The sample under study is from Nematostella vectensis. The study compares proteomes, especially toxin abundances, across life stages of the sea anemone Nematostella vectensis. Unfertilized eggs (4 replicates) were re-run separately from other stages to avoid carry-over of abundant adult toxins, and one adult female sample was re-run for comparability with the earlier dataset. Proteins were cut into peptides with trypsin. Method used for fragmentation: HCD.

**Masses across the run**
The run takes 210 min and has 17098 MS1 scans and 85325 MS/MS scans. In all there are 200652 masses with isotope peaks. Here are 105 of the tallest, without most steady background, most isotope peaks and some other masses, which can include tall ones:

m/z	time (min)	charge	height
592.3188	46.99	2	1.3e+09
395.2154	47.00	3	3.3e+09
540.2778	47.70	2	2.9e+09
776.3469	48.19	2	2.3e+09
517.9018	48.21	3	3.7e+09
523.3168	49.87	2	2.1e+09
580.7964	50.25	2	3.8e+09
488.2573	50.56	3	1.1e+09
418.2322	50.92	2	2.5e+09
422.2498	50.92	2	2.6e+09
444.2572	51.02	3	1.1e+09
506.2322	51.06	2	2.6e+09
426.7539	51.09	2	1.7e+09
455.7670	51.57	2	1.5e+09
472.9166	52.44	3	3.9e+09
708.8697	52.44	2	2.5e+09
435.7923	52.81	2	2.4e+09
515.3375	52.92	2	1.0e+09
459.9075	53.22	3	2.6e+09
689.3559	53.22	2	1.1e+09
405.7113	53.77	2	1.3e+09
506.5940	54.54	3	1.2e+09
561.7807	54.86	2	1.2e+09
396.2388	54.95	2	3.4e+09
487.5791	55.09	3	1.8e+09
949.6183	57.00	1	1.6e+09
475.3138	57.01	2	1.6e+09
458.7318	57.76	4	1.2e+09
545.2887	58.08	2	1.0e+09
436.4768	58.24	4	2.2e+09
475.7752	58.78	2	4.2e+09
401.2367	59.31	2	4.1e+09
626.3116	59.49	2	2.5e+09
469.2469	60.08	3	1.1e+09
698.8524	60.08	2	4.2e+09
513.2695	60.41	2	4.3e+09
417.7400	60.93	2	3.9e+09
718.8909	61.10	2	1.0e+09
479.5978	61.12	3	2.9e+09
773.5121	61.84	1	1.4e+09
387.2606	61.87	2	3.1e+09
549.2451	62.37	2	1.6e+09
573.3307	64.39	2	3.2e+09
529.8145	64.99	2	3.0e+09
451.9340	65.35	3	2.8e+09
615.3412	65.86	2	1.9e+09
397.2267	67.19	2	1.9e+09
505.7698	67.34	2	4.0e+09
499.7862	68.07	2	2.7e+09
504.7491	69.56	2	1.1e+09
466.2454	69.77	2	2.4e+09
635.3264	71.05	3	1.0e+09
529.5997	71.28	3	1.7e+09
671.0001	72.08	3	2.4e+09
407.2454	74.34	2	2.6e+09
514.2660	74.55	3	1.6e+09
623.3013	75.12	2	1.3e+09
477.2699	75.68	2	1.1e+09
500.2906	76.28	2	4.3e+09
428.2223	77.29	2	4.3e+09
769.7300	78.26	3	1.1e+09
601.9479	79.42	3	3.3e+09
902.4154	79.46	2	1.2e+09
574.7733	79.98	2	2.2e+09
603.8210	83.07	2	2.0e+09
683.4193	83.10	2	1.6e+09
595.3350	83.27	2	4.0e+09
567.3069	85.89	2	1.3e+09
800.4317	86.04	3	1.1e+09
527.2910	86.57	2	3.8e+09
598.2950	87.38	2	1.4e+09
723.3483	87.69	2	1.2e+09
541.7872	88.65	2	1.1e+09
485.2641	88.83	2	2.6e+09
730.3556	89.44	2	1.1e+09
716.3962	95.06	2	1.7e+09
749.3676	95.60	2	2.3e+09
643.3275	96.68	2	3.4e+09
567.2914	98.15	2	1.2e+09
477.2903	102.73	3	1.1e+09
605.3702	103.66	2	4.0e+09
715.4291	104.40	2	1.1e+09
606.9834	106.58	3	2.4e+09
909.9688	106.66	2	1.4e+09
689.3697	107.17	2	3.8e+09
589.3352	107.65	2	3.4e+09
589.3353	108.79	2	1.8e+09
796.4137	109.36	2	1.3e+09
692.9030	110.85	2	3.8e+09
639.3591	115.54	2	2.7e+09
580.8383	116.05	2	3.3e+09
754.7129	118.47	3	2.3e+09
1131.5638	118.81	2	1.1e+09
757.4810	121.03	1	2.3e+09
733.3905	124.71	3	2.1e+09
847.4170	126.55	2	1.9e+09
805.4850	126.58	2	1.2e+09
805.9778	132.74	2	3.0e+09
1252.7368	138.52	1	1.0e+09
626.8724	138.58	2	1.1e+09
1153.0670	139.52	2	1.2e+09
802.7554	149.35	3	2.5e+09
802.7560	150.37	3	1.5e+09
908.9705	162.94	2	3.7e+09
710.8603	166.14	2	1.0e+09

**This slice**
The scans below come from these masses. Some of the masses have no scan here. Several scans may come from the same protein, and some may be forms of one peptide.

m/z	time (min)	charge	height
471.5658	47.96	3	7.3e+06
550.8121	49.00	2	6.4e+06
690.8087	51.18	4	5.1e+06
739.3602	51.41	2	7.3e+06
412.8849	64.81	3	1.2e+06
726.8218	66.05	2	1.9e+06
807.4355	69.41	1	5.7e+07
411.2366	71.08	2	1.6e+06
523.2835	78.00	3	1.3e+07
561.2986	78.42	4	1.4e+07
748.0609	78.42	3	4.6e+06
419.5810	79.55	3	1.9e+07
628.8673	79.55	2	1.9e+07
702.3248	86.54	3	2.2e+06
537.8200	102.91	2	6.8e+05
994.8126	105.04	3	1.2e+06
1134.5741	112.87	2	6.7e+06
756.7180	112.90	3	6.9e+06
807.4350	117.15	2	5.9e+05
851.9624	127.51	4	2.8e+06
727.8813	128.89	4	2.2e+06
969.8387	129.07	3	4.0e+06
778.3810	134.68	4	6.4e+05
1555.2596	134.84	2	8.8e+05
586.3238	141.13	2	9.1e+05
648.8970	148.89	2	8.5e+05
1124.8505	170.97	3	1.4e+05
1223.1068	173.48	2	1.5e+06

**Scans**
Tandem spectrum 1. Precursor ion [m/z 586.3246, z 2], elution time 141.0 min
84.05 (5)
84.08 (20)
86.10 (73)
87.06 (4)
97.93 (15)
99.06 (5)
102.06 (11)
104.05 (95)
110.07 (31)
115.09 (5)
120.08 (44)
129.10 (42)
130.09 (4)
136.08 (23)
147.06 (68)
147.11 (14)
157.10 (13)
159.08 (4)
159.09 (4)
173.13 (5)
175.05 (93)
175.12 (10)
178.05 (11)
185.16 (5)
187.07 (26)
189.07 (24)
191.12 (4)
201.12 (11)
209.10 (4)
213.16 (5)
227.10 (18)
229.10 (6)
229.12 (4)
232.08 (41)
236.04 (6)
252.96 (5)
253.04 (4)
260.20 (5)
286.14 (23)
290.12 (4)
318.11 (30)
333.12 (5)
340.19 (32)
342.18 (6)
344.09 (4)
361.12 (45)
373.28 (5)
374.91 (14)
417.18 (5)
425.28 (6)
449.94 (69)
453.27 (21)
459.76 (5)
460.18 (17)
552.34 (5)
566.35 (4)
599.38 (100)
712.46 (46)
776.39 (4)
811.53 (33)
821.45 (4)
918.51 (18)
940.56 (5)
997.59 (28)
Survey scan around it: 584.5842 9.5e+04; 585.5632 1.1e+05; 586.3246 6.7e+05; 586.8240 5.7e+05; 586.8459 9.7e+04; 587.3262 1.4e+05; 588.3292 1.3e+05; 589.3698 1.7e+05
Shortlist:
#1 [Carbamyl]-MGEVIPELLK - 90%
Protein: Malate dehydrogenase (NEMVEDRAFT_v1g248519, A7T1J0)
Fragment ions:
ion	m/z
imm(E-H2O)	84.05
imm(K-NH3)	84.08
imm(L/I)	86.10
imm(E)	102.06
imm(M)	104.05
y_1-H2O	129.10
y_1-NH3	130.09
a_1	147.06
y_1	147.11
internal GE-CO	159.08
b_1	175.05
internal VI-CO	185.16
internal GE	187.07
internal EV-CO	201.12
internal VI	213.16
internal PE	227.10
internal EV	229.12
b_2	232.08
y_2	260.20
internal GEV	286.14
a_3	333.12
internal IPE	340.19
b_3	361.12
y_3	373.28
internal IPEL	453.27
b_4	460.18
y_5	599.38
y_6	712.46
y_7	811.53
y_8	940.56
y_9	997.59

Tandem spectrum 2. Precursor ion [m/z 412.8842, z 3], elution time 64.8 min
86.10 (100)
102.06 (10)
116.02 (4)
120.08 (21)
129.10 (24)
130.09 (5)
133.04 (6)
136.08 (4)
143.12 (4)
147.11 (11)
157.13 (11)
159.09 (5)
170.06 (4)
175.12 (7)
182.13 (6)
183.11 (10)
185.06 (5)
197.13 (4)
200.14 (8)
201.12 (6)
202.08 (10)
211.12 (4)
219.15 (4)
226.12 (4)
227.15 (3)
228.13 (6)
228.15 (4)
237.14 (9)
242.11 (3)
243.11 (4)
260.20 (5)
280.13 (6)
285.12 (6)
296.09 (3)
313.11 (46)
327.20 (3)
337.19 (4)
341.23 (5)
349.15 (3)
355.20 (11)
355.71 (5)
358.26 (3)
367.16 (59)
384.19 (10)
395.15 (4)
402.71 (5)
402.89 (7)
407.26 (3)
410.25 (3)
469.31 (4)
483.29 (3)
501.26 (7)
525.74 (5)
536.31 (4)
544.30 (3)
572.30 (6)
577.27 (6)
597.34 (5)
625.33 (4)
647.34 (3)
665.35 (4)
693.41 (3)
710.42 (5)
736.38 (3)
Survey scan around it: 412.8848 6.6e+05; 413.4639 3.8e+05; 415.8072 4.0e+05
Shortlist:
#1 ARIC[Carbamidomethyl]AEEFLK - 99%
Protein: Actin-related protein 2/3 complex subunit 4 (NEMVEDRAFT_v1g236559, A7RRG4)
Fragment ions:
ion	m/z
imm(L/I)	86.10
imm(E)	102.06
imm(F)	120.08
y_1-H2O	129.10
y_1-NH3	130.09
imm(C(cam))	133.04
y_1	147.11
b_2-NH3	211.12
b_2	228.15
y_2	260.20
b_3	341.23
y_3	407.26
b_4	501.26
y_4	536.31
a_5	544.30
b_5	572.30
y_5-H2O	647.34
y_5	665.35
y_6	736.38

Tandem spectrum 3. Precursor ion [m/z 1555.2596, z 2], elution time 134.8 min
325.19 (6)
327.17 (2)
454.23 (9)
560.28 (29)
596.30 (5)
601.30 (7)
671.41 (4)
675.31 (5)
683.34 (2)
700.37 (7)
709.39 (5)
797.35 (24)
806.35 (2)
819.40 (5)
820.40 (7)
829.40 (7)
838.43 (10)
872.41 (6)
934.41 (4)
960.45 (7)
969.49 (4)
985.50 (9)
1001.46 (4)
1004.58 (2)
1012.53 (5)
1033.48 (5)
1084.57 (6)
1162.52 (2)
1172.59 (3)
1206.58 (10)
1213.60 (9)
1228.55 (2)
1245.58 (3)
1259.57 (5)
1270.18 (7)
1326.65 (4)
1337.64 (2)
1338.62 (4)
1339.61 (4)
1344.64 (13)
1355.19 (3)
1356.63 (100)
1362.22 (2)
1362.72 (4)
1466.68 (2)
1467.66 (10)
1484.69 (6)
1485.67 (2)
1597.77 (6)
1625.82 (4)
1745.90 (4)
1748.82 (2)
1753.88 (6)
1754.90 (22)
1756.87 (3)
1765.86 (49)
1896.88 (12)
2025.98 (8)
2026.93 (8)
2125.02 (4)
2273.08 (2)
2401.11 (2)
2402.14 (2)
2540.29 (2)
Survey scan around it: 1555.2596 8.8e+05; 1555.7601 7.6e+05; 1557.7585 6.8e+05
Shortlist:
#1 LVGDPNLEFVEMPALQPPEVQMDPNMAK - 99%
Protein: GTP-binding nuclear protein (NEMVEDRAFT_v1g170199, A7SG05)
Fragment ions:
ion	m/z
internal PNL	325.19
internal PNLE	454.23
y_5	560.28
b_6	596.30
internal PNLEF	601.30
y_6	675.31
internal PNLEFV	700.37
b_7	709.39
y_7	806.35
b_8	838.43
y_8	934.41
b_9	985.50
y_9	1033.48
b_10	1084.57
y_10	1162.52
b_11	1213.60
y_11	1259.57
b_12-H2O	1326.65
y_12-H2O	1338.62
y_12-NH3	1339.61
b_12	1344.64
y_12	1356.63
y_13-H2O	1466.68
y_13-NH3	1467.66
y_13	1484.69
y_14	1597.77
b_15	1625.82
y_16-NH3	1748.82
b_16	1753.88
y_16	1765.86
y_17	1896.88
y_19	2125.02
y_21	2401.11

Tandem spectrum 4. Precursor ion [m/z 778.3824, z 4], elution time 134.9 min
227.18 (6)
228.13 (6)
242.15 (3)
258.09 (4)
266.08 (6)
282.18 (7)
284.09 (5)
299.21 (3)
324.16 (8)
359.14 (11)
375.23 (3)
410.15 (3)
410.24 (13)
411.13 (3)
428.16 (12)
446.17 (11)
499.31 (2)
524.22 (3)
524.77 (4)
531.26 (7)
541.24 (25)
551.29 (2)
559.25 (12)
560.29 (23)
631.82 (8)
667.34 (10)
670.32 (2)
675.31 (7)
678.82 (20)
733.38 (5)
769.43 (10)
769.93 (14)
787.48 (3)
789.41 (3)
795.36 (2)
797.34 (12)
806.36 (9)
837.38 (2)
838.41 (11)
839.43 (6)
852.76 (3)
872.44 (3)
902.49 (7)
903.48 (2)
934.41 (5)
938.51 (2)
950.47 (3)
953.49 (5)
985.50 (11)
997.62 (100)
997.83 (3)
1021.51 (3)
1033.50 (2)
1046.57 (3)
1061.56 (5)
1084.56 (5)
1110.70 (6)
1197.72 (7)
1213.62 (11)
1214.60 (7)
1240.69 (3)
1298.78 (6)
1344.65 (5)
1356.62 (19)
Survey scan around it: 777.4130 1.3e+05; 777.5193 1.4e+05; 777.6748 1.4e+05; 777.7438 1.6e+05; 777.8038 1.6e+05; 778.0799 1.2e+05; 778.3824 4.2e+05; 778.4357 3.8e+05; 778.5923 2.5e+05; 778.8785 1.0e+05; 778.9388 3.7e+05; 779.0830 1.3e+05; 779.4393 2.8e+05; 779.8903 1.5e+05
Shortlist:
#1 LVGDPNLEFVEMPALQPPEVQMDPNMAK at M+1 - 90%
Protein: GTP-binding nuclear protein (NEMVEDRAFT_v1g170199, A7SG05)
Fragment ions:
ion	m/z
internal PAL	282.18
internal PPE	324.16
internal PALQ	410.24
internal PPEVQ	551.29
y_5	560.29
y_6	675.31
y_12++	678.82
y_7	806.36
y_8	934.41
b_9	985.50
b_10	1084.56
b_11	1213.62
b_12	1344.65
y_12	1356.62

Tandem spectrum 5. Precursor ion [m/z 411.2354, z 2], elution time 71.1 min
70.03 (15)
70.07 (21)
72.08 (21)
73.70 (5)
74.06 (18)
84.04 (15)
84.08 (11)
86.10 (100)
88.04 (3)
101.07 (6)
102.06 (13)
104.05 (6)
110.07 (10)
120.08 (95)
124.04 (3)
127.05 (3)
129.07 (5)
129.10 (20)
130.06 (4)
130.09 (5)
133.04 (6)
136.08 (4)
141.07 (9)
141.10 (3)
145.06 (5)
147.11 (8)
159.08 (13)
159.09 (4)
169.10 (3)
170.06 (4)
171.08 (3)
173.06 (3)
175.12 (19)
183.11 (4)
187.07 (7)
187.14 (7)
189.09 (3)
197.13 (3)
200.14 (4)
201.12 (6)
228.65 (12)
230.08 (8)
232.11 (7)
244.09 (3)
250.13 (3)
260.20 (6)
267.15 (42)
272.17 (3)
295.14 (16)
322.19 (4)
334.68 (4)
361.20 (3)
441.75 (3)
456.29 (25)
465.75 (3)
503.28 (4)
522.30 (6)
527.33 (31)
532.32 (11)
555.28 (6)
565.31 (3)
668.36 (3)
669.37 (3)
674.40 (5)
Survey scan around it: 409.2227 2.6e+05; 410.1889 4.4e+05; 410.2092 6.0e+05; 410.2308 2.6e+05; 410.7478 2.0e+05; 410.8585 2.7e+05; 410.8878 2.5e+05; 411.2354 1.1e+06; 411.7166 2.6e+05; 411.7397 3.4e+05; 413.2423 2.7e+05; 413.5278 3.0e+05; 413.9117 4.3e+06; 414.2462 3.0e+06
Shortlist:
#1 FFAPAIR - 95%
Protein: Carboxylic ester hydrolase (NEMVEDRAFT_v1g191125, A7SLM2)
Fragment ions:
ion	m/z
imm(P)	70.07
imm(L/I)	86.10
imm(F)	120.08
internal AP-CO	141.10
internal AP	169.10
y_1	175.12
y_4++	228.65
a_2	267.15
b_2	295.14
y_4	456.29
y_5	527.33
y_6	674.40

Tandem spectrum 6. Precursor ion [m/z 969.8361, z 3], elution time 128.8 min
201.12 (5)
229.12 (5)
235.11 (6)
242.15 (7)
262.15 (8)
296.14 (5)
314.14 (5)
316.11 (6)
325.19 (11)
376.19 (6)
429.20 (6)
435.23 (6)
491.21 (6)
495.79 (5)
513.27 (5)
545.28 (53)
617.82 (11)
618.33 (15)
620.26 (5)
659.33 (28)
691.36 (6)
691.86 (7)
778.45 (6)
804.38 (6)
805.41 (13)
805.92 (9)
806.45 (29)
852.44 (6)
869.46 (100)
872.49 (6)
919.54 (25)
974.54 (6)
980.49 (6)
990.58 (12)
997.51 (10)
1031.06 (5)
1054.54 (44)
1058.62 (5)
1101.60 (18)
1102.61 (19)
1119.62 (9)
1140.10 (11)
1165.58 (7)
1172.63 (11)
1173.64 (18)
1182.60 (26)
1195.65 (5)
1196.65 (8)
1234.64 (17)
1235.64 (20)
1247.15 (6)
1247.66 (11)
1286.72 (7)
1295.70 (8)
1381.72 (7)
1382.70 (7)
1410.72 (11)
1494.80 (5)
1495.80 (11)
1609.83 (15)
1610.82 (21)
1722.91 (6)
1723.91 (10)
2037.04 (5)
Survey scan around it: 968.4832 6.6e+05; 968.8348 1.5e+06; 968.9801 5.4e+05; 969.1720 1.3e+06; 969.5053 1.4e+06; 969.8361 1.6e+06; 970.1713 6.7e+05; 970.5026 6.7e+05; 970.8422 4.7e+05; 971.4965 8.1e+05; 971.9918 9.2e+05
Shortlist:
#1 AGAGSATLSMAYAGKEFVHSVIEALNGKK - 60%
Protein: Malate dehydrogenase (NEMVEDRAFT_v1g248519, A7T1J0), if the peptide is right
Fragment ions:
ion	m/z
y_19++	1031.06
y_10	1058.62
y_21++	1140.10
y_22++	1196.65
y_23++	1247.15
y_23++ M+1	1247.66
y_27-NH3++	1381.72

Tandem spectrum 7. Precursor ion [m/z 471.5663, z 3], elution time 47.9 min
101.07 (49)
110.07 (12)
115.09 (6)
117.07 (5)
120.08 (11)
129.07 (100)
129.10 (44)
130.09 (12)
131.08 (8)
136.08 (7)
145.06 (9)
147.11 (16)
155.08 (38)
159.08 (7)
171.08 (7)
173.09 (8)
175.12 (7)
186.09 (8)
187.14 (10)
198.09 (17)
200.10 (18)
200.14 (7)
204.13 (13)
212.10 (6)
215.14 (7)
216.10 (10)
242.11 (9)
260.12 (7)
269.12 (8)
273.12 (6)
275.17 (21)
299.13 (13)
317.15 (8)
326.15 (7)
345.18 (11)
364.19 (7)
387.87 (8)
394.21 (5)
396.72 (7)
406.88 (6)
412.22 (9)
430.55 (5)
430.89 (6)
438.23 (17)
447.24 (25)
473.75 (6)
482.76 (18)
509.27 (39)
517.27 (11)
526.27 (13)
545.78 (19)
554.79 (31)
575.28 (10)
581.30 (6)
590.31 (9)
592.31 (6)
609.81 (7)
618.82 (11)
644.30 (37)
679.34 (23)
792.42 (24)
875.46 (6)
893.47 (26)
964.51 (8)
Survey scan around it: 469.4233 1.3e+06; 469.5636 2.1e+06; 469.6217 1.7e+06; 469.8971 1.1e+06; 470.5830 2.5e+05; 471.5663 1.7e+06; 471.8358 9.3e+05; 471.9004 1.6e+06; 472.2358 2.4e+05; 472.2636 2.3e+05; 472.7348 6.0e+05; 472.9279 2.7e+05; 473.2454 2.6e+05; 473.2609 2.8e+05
Shortlist:
#1 AGAGSATLSM[Carbamidomethyl]AYAGK - 40%
#2 [Carbamidomethyl]-AGAGSATLSMAYAGK - 5%
Protein: Malate dehydrogenase (NEMVEDRAFT_v1g248519, A7T1J0), if the peptide is right
Fragment ions for the leading candidate:
ion	m/z
a_2	101.07
b_2	129.07
y_1-H2O	129.10
y_1-NH3	130.09
imm(Y)	136.08
y_1	147.11
internal GAG	186.09
internal AGS-H2O	198.09
b_3	200.10
y_2	204.13
internal AGS	216.10
internal SAT-H2O	242.11
internal SAT	260.12
internal GAGS	273.12
y_3	275.17
internal GSAT	317.15
b_5-H2O	326.15
y_4	438.23
y_5	509.27

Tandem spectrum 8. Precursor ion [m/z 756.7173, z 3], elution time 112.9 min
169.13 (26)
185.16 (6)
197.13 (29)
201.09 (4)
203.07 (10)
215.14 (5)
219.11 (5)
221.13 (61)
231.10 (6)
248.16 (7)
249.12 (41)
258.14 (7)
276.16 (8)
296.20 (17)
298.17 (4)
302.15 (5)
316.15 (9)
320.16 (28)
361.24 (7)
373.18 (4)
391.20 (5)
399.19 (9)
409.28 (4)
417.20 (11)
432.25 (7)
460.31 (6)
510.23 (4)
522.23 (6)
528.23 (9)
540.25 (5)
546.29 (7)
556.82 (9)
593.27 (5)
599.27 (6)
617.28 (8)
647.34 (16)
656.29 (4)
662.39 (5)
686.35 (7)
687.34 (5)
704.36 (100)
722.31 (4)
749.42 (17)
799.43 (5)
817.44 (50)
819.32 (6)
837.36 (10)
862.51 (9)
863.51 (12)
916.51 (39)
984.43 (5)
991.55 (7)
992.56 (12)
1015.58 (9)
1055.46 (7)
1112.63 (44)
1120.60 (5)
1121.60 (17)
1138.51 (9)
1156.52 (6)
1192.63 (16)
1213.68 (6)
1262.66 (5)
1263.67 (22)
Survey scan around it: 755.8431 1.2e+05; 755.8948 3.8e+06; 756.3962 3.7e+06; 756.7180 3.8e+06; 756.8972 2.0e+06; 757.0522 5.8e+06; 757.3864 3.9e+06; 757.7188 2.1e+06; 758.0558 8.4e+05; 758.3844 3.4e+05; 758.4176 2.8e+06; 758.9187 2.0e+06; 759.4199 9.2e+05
Shortlist:
#1 SDLTEAGYFATPVVLGTNGVEK - 99%
Protein: Malate dehydrogenase (NEMVEDRAFT_v1g248519, A7T1J0)
Fragment ions:
ion	m/z
internal PV-CO	169.13
internal PV	197.13
internal EA	201.09
b_2	203.07
internal LT	215.14
internal FA	219.11
internal TE	231.10
y_2-H2O	258.14
y_2	276.16
internal PVV	296.20
internal TPV	298.17
b_3	316.15
b_4-H2O	399.19
internal PVVL	409.28
b_4	417.20
y_4	432.25
b_5-H2O	528.23
y_5	546.29
y_11++	556.82
b_6-H2O	599.27
b_6	617.28
y_6	647.34
b_7-H2O	656.29
y_7-H2O	686.35
y_7	704.36
y_8-H2O	799.43
y_8	817.44
b_8	837.36
y_9	916.51
b_9	984.43
y_10	1015.58
b_10	1055.46
y_11	1112.63
b_11-H2O	1138.51
b_11	1156.52
y_12	1213.68
Probable second peptide in the scan: TFAAEEISAMVLTK [z=2] - y_2 248.16, b_2 249.12, b_3 320.16, y_3 361.24, b_4 391.20, y_4 460.31, y_6 662.39, y_7 749.42, y_8 862.51, y_9 991.55, y_12 1262.66

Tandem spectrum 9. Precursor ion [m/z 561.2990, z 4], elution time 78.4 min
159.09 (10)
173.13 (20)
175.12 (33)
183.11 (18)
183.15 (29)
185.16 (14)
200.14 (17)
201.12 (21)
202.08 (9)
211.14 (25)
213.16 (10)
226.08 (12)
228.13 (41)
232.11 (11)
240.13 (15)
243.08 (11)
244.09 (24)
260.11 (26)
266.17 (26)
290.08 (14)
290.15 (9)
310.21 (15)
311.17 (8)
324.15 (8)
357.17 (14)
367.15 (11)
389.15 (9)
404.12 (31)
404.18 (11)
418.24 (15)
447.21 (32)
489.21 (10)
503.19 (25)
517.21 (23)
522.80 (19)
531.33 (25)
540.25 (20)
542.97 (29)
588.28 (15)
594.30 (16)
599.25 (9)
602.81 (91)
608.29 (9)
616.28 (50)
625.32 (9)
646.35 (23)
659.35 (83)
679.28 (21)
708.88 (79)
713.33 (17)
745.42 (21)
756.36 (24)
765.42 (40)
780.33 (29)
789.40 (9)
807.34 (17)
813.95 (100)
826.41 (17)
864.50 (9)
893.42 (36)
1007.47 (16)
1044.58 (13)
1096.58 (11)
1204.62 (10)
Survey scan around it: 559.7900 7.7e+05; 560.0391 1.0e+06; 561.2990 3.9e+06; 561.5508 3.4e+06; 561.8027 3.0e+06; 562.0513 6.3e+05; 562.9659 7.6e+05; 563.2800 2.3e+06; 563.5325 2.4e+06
Shortlist:
#1 VC[Carbamidomethyl]ENIPIVLC[Carbamidomethyl]GNKVDIKDR - 99%
Protein: GTP-binding nuclear protein (NEMVEDRAFT_v1g170199, A7SG05)
Fragment ions:
ion	m/z
y_1	175.12
internal IP-CO	183.15
internal IV-CO	185.16
internal NI-CO	200.14
internal IP	211.14
internal IV	213.16
internal EN-H2O	226.08
internal NI	228.13
a_2	232.11
internal EN	244.09
b_2	260.11
y_4++	266.17
internal C[Carbamidomethyl]E	290.08
y_2	290.15
internal PIV	310.21
b_3	389.15
internal C[Carbamidomethyl]EN	404.12
y_3	418.24
b_4	503.19
internal C[Carbamidomethyl]ENI	517.21
y_9++	522.80
y_4	531.33
y_14+++	542.97
a_5	588.28
y_10-NH3++	594.30
b_5-NH3	599.25
y_10++	602.81
b_5	616.28
y_5	646.35
y_11++	659.35
y_12++	708.88
b_6	713.33
y_6	745.42
y_13++	765.42
y_14++	813.95
b_7	826.41
y_9	1044.58
y_10	1204.62

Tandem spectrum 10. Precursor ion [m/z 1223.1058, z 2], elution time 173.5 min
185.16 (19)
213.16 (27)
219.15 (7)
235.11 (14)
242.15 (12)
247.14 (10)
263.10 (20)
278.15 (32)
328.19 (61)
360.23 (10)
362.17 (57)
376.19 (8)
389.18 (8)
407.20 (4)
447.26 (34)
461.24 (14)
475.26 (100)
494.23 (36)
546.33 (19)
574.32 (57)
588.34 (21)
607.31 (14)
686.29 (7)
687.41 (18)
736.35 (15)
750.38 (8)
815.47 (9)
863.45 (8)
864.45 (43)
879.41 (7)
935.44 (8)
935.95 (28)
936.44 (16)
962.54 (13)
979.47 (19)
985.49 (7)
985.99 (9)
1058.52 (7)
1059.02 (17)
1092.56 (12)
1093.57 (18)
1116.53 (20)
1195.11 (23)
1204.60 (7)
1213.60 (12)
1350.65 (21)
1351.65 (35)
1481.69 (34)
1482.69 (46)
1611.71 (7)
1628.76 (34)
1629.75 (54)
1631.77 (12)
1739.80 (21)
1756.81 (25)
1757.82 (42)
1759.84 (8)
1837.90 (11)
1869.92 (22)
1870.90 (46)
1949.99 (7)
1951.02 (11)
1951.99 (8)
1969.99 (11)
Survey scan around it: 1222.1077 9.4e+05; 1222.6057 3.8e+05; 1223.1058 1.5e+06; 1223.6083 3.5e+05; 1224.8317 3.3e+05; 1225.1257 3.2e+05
Shortlist:
#1 LVDFVIQFMEEIDKEISEMK at M+2 - 99%
Protein: Actin-related protein 2/3 complex subunit 4 (NEMVEDRAFT_v1g236559, A7RRG4)
Fragment ions:
ion	m/z
a_2	185.16
b_2	213.16
internal FV-CO	219.15
internal DF-CO	235.11
internal IQ	242.15
internal FV	247.14
internal DF	263.10
y_2	278.15
b_3	328.19
internal FVI	360.23
internal VDF	362.17
y_3-H2O	389.18
y_3	407.20
a_4	447.26
internal VDFV	461.24
b_4	475.26
y_4	494.23
a_5	546.33
b_5	574.32
y_5	607.31
b_6	687.41
y_6	736.35
b_7	815.47
y_7	864.45
y_15++	935.44
y_15++ M+1	935.95
b_8	962.54
y_8	979.47
y_17++	1058.52
y_17++ M+1	1059.02
y_9	1092.56
b_9	1093.57
b_10-H2O	1204.60
prec-NH3++	1213.60
y_11	1350.65
b_11	1351.65
y_12	1481.69
y_12 M+1	1482.69
y_13	1628.76
y_13 M+1	1629.75
y_14-NH3	1739.80
y_14	1756.81
y_14 M+1	1757.82
b_16	1949.99

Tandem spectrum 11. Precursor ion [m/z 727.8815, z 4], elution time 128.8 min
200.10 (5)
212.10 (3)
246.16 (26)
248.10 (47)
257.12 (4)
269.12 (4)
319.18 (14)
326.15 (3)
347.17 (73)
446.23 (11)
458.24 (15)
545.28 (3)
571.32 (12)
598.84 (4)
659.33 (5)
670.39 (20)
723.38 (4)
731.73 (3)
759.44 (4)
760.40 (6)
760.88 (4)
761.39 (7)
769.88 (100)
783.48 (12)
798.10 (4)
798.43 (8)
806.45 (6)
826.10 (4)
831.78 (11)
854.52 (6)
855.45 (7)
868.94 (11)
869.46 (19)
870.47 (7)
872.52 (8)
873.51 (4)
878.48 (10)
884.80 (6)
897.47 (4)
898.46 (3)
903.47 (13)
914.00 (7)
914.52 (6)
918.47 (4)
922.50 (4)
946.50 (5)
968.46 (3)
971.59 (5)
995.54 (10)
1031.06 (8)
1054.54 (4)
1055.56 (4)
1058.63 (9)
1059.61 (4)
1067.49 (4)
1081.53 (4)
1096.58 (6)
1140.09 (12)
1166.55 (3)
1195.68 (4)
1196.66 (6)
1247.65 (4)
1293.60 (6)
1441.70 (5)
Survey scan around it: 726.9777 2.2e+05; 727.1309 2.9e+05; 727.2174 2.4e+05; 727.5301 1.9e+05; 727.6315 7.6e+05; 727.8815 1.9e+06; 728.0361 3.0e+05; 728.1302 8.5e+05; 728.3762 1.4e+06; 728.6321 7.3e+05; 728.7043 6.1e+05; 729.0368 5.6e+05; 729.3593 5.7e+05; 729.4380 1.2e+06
Shortlist:
#1 AGAGSATLSMAYAGKEFVHSVIEALNGKK at M+1 - 99%
Protein: Malate dehydrogenase (NEMVEDRAFT_v1g248519, A7T1J0)
Fragment ions:
ion	m/z
b_3	200.10
b_4	257.12
b_5-H2O	326.15
prec-NH3++++	723.38
y_7	759.44
y_21+++	760.40
y_22+++	798.10
y_22+++ M+1	798.43
y_23+++	831.78
y_8-H2O	854.52
y_24+++	855.45
y_8	872.52
y_16++	878.48
y_26+++	903.47
y_17++	914.00
y_9	971.59
y_18++	995.54
y_19++	1031.06
y_10	1058.63
y_20++	1096.58
y_21++	1140.09
b_24-NH3++	1166.55
y_11	1195.68

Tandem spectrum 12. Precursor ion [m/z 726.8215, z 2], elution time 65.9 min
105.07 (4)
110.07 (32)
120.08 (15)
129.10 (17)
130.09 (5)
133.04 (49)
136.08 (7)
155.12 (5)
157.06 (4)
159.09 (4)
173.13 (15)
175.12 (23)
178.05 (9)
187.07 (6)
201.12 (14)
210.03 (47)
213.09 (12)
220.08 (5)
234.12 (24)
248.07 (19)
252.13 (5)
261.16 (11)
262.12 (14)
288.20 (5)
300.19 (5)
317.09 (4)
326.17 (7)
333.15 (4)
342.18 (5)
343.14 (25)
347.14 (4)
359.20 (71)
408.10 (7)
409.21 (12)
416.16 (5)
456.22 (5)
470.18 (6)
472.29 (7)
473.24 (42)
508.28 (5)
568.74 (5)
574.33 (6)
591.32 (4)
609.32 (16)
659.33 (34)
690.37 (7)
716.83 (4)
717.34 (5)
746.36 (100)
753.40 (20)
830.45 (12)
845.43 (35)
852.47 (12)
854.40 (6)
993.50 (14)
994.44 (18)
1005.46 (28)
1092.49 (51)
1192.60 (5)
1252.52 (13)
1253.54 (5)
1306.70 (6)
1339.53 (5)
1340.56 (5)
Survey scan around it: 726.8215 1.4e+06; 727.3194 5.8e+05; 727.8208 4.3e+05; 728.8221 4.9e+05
Shortlist:
#1 LSC[Carbamidomethyl]SC[Carbamidomethyl]VSWNPSR - 99%
Protein: SEH1L (NEMVEDRAFT_v1g135849, A7SWT9)
Fragment ions:
ion	m/z
imm(C(cam))	133.04
imm(W)	159.09
a_2	173.13
y_1	175.12
b_2	201.12
internal SC[Carbamidomethyl]-CO	220.08
internal SC[Carbamidomethyl]	248.07
a_3	333.15
y_3-NH3	342.18
b_3-H2O	343.14
internal SC[Carbamidomethyl]V	347.14
y_3	359.20
internal C[Carbamidomethyl]SC[Carbamidomethyl]	408.10
y_4-NH3	456.22
y_4	473.24
y_5	659.33
y_6	746.36
y_7	845.43
y_8	1005.46
y_9	1092.49
y_10	1252.52

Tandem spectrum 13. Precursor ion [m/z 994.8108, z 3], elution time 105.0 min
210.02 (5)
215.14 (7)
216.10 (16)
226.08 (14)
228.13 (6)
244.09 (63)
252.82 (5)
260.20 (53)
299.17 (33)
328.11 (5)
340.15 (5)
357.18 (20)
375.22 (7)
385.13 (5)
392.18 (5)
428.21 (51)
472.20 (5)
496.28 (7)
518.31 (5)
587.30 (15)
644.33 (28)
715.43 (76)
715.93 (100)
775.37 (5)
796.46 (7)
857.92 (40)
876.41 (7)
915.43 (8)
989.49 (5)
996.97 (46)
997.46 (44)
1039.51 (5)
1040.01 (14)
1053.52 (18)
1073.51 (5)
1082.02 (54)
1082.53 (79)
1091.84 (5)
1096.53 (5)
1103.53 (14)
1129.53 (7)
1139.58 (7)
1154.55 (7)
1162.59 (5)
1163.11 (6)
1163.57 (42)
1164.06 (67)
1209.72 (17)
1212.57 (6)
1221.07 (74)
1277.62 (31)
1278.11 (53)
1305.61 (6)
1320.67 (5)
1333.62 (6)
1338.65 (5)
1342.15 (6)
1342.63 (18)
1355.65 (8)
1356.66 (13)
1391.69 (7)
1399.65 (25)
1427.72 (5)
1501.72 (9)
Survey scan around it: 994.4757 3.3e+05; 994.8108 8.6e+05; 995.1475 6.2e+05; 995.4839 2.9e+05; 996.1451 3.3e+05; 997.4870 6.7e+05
Shortlist:
#1 ALNEIDYGIYDGRPVSDLNTMGPDDIK at M+1 - 99%
Protein: 6-phosphofructo-2-kinase domain-containing protein (NEMVEDRAFT_v1g172607, A7SNT5)
Fragment ions:
ion	m/z
internal NT	216.10
internal NE-H2O	226.08
internal LN	228.13
internal NE	244.09
y_2	260.20
b_3	299.17
internal PDD	328.11
internal LNE	357.18
y_3	375.22
internal GPDD	385.13
internal IDY	392.18
b_4	428.21
internal NEID	472.20
y_5	587.30
y_6	644.33
y_7	775.37
y_16++	857.92
b_8	876.41
y_17++	915.43
b_9	989.49
y_18++	996.97
b_19++	1053.52
y_20-NH3++	1073.51
y_20++	1082.02
y_20++ M+1	1082.53
y_10	1103.53
y_21-H2O++	1154.55
y_21++	1163.57
y_21++ M+1	1164.06
y_22-NH3++	1212.57
y_22++	1221.07
y_23++	1277.62
y_23++ M+1	1278.11
y_12	1305.61
y_24-NH3++	1333.62
y_24++	1342.15
y_14	1501.72

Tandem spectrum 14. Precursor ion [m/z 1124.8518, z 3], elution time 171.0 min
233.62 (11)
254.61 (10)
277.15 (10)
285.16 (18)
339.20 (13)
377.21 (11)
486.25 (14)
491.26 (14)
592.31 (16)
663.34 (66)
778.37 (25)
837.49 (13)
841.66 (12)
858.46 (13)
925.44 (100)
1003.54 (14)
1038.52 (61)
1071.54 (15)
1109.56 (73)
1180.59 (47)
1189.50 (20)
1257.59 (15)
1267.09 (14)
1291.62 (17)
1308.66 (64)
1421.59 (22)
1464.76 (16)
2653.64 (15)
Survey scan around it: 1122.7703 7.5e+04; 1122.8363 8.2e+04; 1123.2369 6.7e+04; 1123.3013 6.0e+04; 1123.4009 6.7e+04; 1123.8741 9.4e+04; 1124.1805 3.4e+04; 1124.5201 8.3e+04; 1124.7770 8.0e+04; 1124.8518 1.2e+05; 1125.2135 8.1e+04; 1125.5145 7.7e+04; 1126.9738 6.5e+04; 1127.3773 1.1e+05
Shortlist:
#1 QC[Carbamidomethyl]AIDC[Carbamidomethyl]LNDVSSWLDEGVQAAIFDATNTTR at M+2 - 90%
Protein: 6-phosphofructo-2-kinase domain-containing protein (NEMVEDRAFT_v1g172607, A7SNT5)
Fragment ions:
ion	m/z
internal GVQ	285.16
y_3	377.21
y_4	491.26
y_5	592.31
y_6	663.34
y_7	778.37
y_8	925.44
y_9	1038.52
y_10	1109.56
y_11	1180.59
b_10	1189.50
y_12-NH3	1291.62
y_12	1308.66
y_14	1464.76

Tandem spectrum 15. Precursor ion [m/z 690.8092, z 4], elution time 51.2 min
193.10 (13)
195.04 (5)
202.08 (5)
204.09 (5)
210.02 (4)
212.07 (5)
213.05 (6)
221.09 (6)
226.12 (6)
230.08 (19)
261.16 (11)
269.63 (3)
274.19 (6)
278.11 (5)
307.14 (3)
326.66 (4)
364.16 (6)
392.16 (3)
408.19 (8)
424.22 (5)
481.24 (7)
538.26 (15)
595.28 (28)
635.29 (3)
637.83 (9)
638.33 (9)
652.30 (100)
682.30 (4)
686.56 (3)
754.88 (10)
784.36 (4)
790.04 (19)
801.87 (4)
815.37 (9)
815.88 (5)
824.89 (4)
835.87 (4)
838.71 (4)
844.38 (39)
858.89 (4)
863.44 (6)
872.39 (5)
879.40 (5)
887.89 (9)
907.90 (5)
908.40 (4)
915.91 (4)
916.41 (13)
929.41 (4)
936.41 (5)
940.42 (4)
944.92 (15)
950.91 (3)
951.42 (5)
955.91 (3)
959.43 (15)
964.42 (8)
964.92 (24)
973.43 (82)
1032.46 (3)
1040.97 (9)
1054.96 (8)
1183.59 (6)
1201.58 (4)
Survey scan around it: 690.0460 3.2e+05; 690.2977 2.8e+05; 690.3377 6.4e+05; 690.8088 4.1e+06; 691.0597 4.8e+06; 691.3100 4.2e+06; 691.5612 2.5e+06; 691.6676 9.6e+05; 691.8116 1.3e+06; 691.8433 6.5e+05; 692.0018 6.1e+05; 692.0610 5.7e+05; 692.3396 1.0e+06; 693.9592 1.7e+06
Shortlist: not identified

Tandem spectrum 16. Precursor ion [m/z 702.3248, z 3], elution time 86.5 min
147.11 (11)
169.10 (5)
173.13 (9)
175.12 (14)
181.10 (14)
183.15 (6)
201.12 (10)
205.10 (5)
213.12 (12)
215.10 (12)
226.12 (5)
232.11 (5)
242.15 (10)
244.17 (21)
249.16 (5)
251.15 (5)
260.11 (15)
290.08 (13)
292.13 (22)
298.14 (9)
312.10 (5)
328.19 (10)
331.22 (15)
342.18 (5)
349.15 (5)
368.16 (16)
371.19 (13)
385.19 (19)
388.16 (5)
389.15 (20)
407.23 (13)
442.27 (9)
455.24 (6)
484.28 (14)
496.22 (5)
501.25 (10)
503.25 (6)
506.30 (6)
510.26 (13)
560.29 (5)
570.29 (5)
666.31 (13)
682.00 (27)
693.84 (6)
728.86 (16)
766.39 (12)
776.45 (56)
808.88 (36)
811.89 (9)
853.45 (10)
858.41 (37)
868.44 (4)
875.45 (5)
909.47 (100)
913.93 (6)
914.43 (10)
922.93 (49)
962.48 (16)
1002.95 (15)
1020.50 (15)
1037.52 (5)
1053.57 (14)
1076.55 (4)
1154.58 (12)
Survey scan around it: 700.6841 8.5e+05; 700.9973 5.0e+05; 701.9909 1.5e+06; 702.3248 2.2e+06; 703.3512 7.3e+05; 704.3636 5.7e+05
Shortlist:
#1 VC[Carbamidomethyl]EVC[Carbamidomethyl]AAYLSLYDNDRR at M+1 - 99%
Protein: Uncharacterized protein (NEMVEDRAFT_v1g238833, A7RJX6)
Fragment ions:
ion	m/z
y_1	175.12
a_2	232.11
b_2	260.11
y_2	331.22
b_3	389.15
y_4	560.29
y_12++	728.86
y_13++	808.88
y_14++	858.41
y_15-H2O++	913.93
y_15-H2O++ M+1	914.43
y_15++	922.93
y_16++	1002.95
y_8-H2O	1020.50

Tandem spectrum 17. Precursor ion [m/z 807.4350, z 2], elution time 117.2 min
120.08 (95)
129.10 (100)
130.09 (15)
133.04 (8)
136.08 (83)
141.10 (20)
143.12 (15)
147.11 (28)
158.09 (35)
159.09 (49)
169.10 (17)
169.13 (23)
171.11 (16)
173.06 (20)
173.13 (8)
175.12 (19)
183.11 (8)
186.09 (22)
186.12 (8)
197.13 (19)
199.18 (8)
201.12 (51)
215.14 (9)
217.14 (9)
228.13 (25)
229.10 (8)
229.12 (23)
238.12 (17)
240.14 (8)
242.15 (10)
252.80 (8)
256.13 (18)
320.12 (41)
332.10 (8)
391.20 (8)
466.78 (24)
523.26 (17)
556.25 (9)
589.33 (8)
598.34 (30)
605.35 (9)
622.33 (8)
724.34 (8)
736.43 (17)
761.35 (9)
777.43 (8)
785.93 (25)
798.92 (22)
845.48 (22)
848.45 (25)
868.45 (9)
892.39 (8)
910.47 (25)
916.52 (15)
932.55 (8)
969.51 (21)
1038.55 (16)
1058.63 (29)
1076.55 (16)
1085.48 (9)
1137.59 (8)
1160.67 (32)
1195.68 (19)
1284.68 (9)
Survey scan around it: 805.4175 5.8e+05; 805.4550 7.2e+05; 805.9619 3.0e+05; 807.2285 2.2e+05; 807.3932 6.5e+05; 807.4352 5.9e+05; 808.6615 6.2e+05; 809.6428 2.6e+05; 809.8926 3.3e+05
Shortlist:
#1 [Carbamyl]-EFVHSVIEALNGKK - 35%
Protein: Malate dehydrogenase (NEMVEDRAFT_v1g248519, A7T1J0), if the peptide is right
Fragment ions:
ion	m/z
imm(F)	120.08
y_1-H2O	129.10
y_1-NH3	130.09
y_1	147.11
b_1	173.06
b_2	320.12
a_3	391.20
b_4	556.25
y_11-H2O++	589.33
y_11++	598.34
b_6-H2O	724.34
prec-NH3++	798.92
y_10	1058.63
y_11	1195.68

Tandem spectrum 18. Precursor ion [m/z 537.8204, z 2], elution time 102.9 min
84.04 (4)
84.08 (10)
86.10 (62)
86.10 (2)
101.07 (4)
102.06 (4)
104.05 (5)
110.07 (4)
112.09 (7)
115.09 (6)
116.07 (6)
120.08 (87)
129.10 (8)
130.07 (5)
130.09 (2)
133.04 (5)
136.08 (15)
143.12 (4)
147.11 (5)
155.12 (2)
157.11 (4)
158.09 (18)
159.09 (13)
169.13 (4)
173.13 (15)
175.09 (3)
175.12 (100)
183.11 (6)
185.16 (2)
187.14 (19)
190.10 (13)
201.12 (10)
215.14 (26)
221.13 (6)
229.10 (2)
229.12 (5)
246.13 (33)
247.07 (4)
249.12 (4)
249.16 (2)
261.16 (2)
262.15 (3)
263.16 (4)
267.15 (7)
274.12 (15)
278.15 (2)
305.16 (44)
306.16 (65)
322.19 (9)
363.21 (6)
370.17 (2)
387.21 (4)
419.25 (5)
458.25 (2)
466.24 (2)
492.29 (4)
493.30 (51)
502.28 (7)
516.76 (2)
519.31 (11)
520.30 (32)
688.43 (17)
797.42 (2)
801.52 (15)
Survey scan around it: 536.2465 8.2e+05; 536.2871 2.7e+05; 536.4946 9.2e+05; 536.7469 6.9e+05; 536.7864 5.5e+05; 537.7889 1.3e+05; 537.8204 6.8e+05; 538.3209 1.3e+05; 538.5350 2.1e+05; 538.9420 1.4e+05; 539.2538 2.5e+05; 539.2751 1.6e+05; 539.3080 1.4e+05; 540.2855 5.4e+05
Shortlist: unknown

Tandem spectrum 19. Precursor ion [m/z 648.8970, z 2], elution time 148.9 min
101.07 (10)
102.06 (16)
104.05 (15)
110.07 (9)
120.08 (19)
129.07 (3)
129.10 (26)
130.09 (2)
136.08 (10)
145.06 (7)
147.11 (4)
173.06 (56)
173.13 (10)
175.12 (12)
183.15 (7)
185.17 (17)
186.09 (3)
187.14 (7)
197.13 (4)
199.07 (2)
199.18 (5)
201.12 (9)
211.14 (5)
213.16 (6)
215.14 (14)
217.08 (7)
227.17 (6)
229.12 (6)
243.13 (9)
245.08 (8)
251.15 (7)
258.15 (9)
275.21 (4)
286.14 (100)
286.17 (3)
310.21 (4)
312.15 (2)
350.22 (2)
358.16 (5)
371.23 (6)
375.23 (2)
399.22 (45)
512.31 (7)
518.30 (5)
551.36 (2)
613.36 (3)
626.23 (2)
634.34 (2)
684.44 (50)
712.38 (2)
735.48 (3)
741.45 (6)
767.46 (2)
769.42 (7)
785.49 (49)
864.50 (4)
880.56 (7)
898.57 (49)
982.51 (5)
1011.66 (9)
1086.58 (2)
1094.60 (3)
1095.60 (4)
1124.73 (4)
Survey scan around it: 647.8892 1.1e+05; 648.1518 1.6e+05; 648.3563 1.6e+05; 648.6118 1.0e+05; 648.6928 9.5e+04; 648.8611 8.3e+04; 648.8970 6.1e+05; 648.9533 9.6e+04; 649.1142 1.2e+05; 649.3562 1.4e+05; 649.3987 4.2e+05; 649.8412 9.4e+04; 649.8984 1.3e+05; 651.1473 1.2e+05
Shortlist:
#1 [Carbamyl]-ELLLTPLVISR - 90%
Protein: Actin-related protein 2/3 complex subunit 4 (NEMVEDRAFT_v1g236559, A7RRG4)
Fragment ions:
ion	m/z
imm(E)	102.06
a_1	145.06
b_1	173.06
internal IS-CO	173.13
y_1	175.12
internal PL-CO	183.15
internal LV-CO	185.17
internal LT-CO	187.14
internal LT-H2O	197.13
internal LL-CO	199.18
internal IS	201.12
internal PL	211.14
internal LV	213.16
internal LT	215.14
internal LL	227.17
a_2	258.15
b_2	286.14
internal PLV	310.21
a_3	371.23
y_3	375.23
b_3	399.22
b_4	512.31
b_5	613.36
y_6	684.44
y_7	785.49
y_8-H2O	880.56
y_8	898.57
y_9	1011.66
y_10	1124.73

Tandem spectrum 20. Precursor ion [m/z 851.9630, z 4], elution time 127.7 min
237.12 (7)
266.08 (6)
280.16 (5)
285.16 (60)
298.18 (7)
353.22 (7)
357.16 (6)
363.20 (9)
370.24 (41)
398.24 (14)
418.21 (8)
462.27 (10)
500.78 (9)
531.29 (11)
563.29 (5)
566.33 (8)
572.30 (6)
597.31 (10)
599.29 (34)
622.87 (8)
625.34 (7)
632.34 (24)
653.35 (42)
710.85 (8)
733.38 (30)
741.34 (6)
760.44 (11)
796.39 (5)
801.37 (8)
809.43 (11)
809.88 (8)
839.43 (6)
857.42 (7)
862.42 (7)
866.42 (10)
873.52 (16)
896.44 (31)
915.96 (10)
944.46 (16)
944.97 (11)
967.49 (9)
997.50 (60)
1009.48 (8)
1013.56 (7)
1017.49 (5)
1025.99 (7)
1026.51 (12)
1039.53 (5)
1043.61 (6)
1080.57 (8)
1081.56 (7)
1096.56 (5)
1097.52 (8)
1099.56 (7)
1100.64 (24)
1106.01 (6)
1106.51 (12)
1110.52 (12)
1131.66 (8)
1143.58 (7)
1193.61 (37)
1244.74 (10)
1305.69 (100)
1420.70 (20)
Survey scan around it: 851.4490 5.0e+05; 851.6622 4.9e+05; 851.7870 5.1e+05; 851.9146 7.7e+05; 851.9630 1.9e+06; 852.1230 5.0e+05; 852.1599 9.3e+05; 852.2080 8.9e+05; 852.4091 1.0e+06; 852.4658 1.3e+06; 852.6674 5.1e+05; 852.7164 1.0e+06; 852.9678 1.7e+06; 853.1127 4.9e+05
Shortlist:
#1 IPVIGGHSGVTILPLLSQTTPNVTFTQDELEK - 60%
Protein: Malate dehydrogenase (NEMVEDRAFT_v1g248519, A7T1J0), if the peptide is right
Fragment ions:
ion	m/z
b_11-H2O++	500.78
b_12++	566.33
b_13++	622.87
y_12++	710.85
y_7	862.42
y_17-NH3++	967.49
y_8	1009.48
y_9	1110.52
b_12	1131.66
b_13	1244.74
y_12	1420.70

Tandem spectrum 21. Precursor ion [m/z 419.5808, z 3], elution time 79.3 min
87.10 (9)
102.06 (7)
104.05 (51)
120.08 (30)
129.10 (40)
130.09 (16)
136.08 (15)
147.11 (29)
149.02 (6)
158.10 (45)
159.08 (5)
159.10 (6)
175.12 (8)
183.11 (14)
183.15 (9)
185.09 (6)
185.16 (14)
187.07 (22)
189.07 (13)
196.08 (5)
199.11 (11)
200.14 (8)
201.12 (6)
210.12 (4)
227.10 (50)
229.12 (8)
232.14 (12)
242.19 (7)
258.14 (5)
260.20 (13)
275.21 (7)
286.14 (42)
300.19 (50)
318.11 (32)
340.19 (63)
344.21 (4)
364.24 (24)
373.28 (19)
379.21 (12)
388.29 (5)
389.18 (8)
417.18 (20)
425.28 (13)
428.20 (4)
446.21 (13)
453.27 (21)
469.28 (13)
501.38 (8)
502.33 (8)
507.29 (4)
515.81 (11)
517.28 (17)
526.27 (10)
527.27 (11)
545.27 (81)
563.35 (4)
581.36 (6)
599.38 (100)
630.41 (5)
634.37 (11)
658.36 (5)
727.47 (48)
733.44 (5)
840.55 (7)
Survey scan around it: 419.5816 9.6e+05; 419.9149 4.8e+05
Compared with scan 1, this peptide measures about 85.09 Da heavier. Shared peaks include scan 1's y_1, y_2, y_3 and y_5. Moved by the same mass: that scan's b_3 to 446.21 (b_4 here), b_4 to 545.27 (b_5 here).
Shortlist:
#1 KMGEVIPELLK - 99%
Protein: Malate dehydrogenase (NEMVEDRAFT_v1g248519, A7T1J0)
Fragment ions:
ion	m/z
imm(E)	102.06
imm(M)	104.05
y_1-H2O	129.10
y_1-NH3	130.09
y_1	147.11
y_2-H2O	242.19
y_2	260.20
internal GEV	286.14
y_5++	300.19
internal MGE	318.11
internal IPE	340.19
y_3	373.28
internal MGEV	417.18
b_4-H2O	428.20
b_4	446.21
internal IPEL	453.27
y_4	502.33
a_5	517.28
b_5-H2O	527.27
b_5	545.27
y_5-H2O	581.36
y_5	599.38
b_6	658.36

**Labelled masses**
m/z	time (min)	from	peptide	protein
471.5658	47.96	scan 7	AGAGSATLSM[Carbamidomethyl]AYAGK (only a guess)	Malate dehydrogenase (A7T1J0), if the peptide is right
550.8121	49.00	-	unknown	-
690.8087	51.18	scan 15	unknown	-
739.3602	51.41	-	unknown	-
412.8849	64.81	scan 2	ARIC[Carbamidomethyl]AEEFLK	Actin-related protein 2/3 complex subunit 4 (A7RRG4)
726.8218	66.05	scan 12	LSC[Carbamidomethyl]SC[Carbamidomethyl]VSWNPSR	SEH1L (A7SWT9)
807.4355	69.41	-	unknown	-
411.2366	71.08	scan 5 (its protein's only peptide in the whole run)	FFAPAIR	Carboxylic ester hydrolase (A7SLM2) (rests on one peptide)
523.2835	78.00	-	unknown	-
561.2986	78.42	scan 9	VC[Carbamidomethyl]ENIPIVLC[Carbamidomethyl]GNKVDIKDR	GTP-binding nuclear protein (A7SG05)
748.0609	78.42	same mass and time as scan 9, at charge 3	VC[Carbamidomethyl]ENIPIVLC[Carbamidomethyl]GNKVDIKDR	GTP-binding nuclear protein (A7SG05)
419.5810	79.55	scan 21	KMGEVIPELLK	Malate dehydrogenase (A7T1J0)
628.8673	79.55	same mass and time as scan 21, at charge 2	KMGEVIPELLK	Malate dehydrogenase (A7T1J0)
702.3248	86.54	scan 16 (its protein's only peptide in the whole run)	VC[Carbamidomethyl]EVC[Carbamidomethyl]AAYLSLYDNDRR at M+1	Uncharacterized protein (A7RJX6) (rests on one peptide)
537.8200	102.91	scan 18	unknown	-
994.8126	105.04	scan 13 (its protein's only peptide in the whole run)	ALNEIDYGIYDGRPVSDLNTMGPDDIK at M+1	6-phosphofructo-2-kinase domain-containing protein (A7SNT5) (rests on one peptide)
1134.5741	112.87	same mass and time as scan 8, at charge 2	SDLTEAGYFATPVVLGTNGVEK	Malate dehydrogenase (A7T1J0)
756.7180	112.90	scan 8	SDLTEAGYFATPVVLGTNGVEK	Malate dehydrogenase (A7T1J0)
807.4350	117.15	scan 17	[Carbamyl]-EFVHSVIEALNGKK (only a guess)	Malate dehydrogenase (A7T1J0), if the peptide is right
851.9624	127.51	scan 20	IPVIGGHSGVTILPLLSQTTPNVTFTQDELEK (uncertain)	Malate dehydrogenase (A7T1J0), if the peptide is right
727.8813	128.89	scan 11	AGAGSATLSMAYAGKEFVHSVIEALNGKK at M+1	Malate dehydrogenase (A7T1J0)
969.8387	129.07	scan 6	AGAGSATLSMAYAGKEFVHSVIEALNGKK (uncertain)	Malate dehydrogenase (A7T1J0), if the peptide is right
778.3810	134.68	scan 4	LVGDPNLEFVEMPALQPPEVQMDPNMAK at M+1	GTP-binding nuclear protein (A7SG05)
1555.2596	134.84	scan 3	LVGDPNLEFVEMPALQPPEVQMDPNMAK	GTP-binding nuclear protein (A7SG05)
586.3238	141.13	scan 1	[Carbamyl]-MGEVIPELLK	Malate dehydrogenase (A7T1J0)
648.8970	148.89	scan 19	[Carbamyl]-ELLLTPLVISR	Actin-related protein 2/3 complex subunit 4 (A7RRG4)
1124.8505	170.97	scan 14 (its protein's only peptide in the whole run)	QC[Carbamidomethyl]AIDC[Carbamidomethyl]LNDVSSWLDEGVQAAIFDATNTTR at M+2	6-phosphofructo-2-kinase domain-containing protein (A7SNT5) (rests on one peptide)
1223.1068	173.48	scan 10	LVDFVIQFMEEIDKEISEMK at M+2	Actin-related protein 2/3 complex subunit 4 (A7RRG4)

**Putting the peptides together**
- Scans 1, 8, 11 and 21: 4 peptides of Malate dehydrogenase (NEMVEDRAFT_v1g248519, A7T1J0). These scans cover residues 247-275, 285-306 and 320-330 of its 341 residues. Scans 6, 7, 17 and 20 may belong here too.
- Scans 2, 10 and 19: 3 peptides of Actin-related protein 2/3 complex subunit 4 (NEMVEDRAFT_v1g236559, A7RRG4). These scans cover residues 45-55, 131-150 and 157-166 of its 168 residues.
- Scans 3, 4 and 9: 2 peptides of GTP-binding nuclear protein (NEMVEDRAFT_v1g170199, A7SG05). These scans cover residues 111-129 and 168-195 of its 217 residues.
- Scans 13 and 14: 2 peptides of 6-phosphofructo-2-kinase domain-containing protein (NEMVEDRAFT_v1g172607, A7SNT5). These scans cover residues 139-168 and 356-382 of its 481 residues.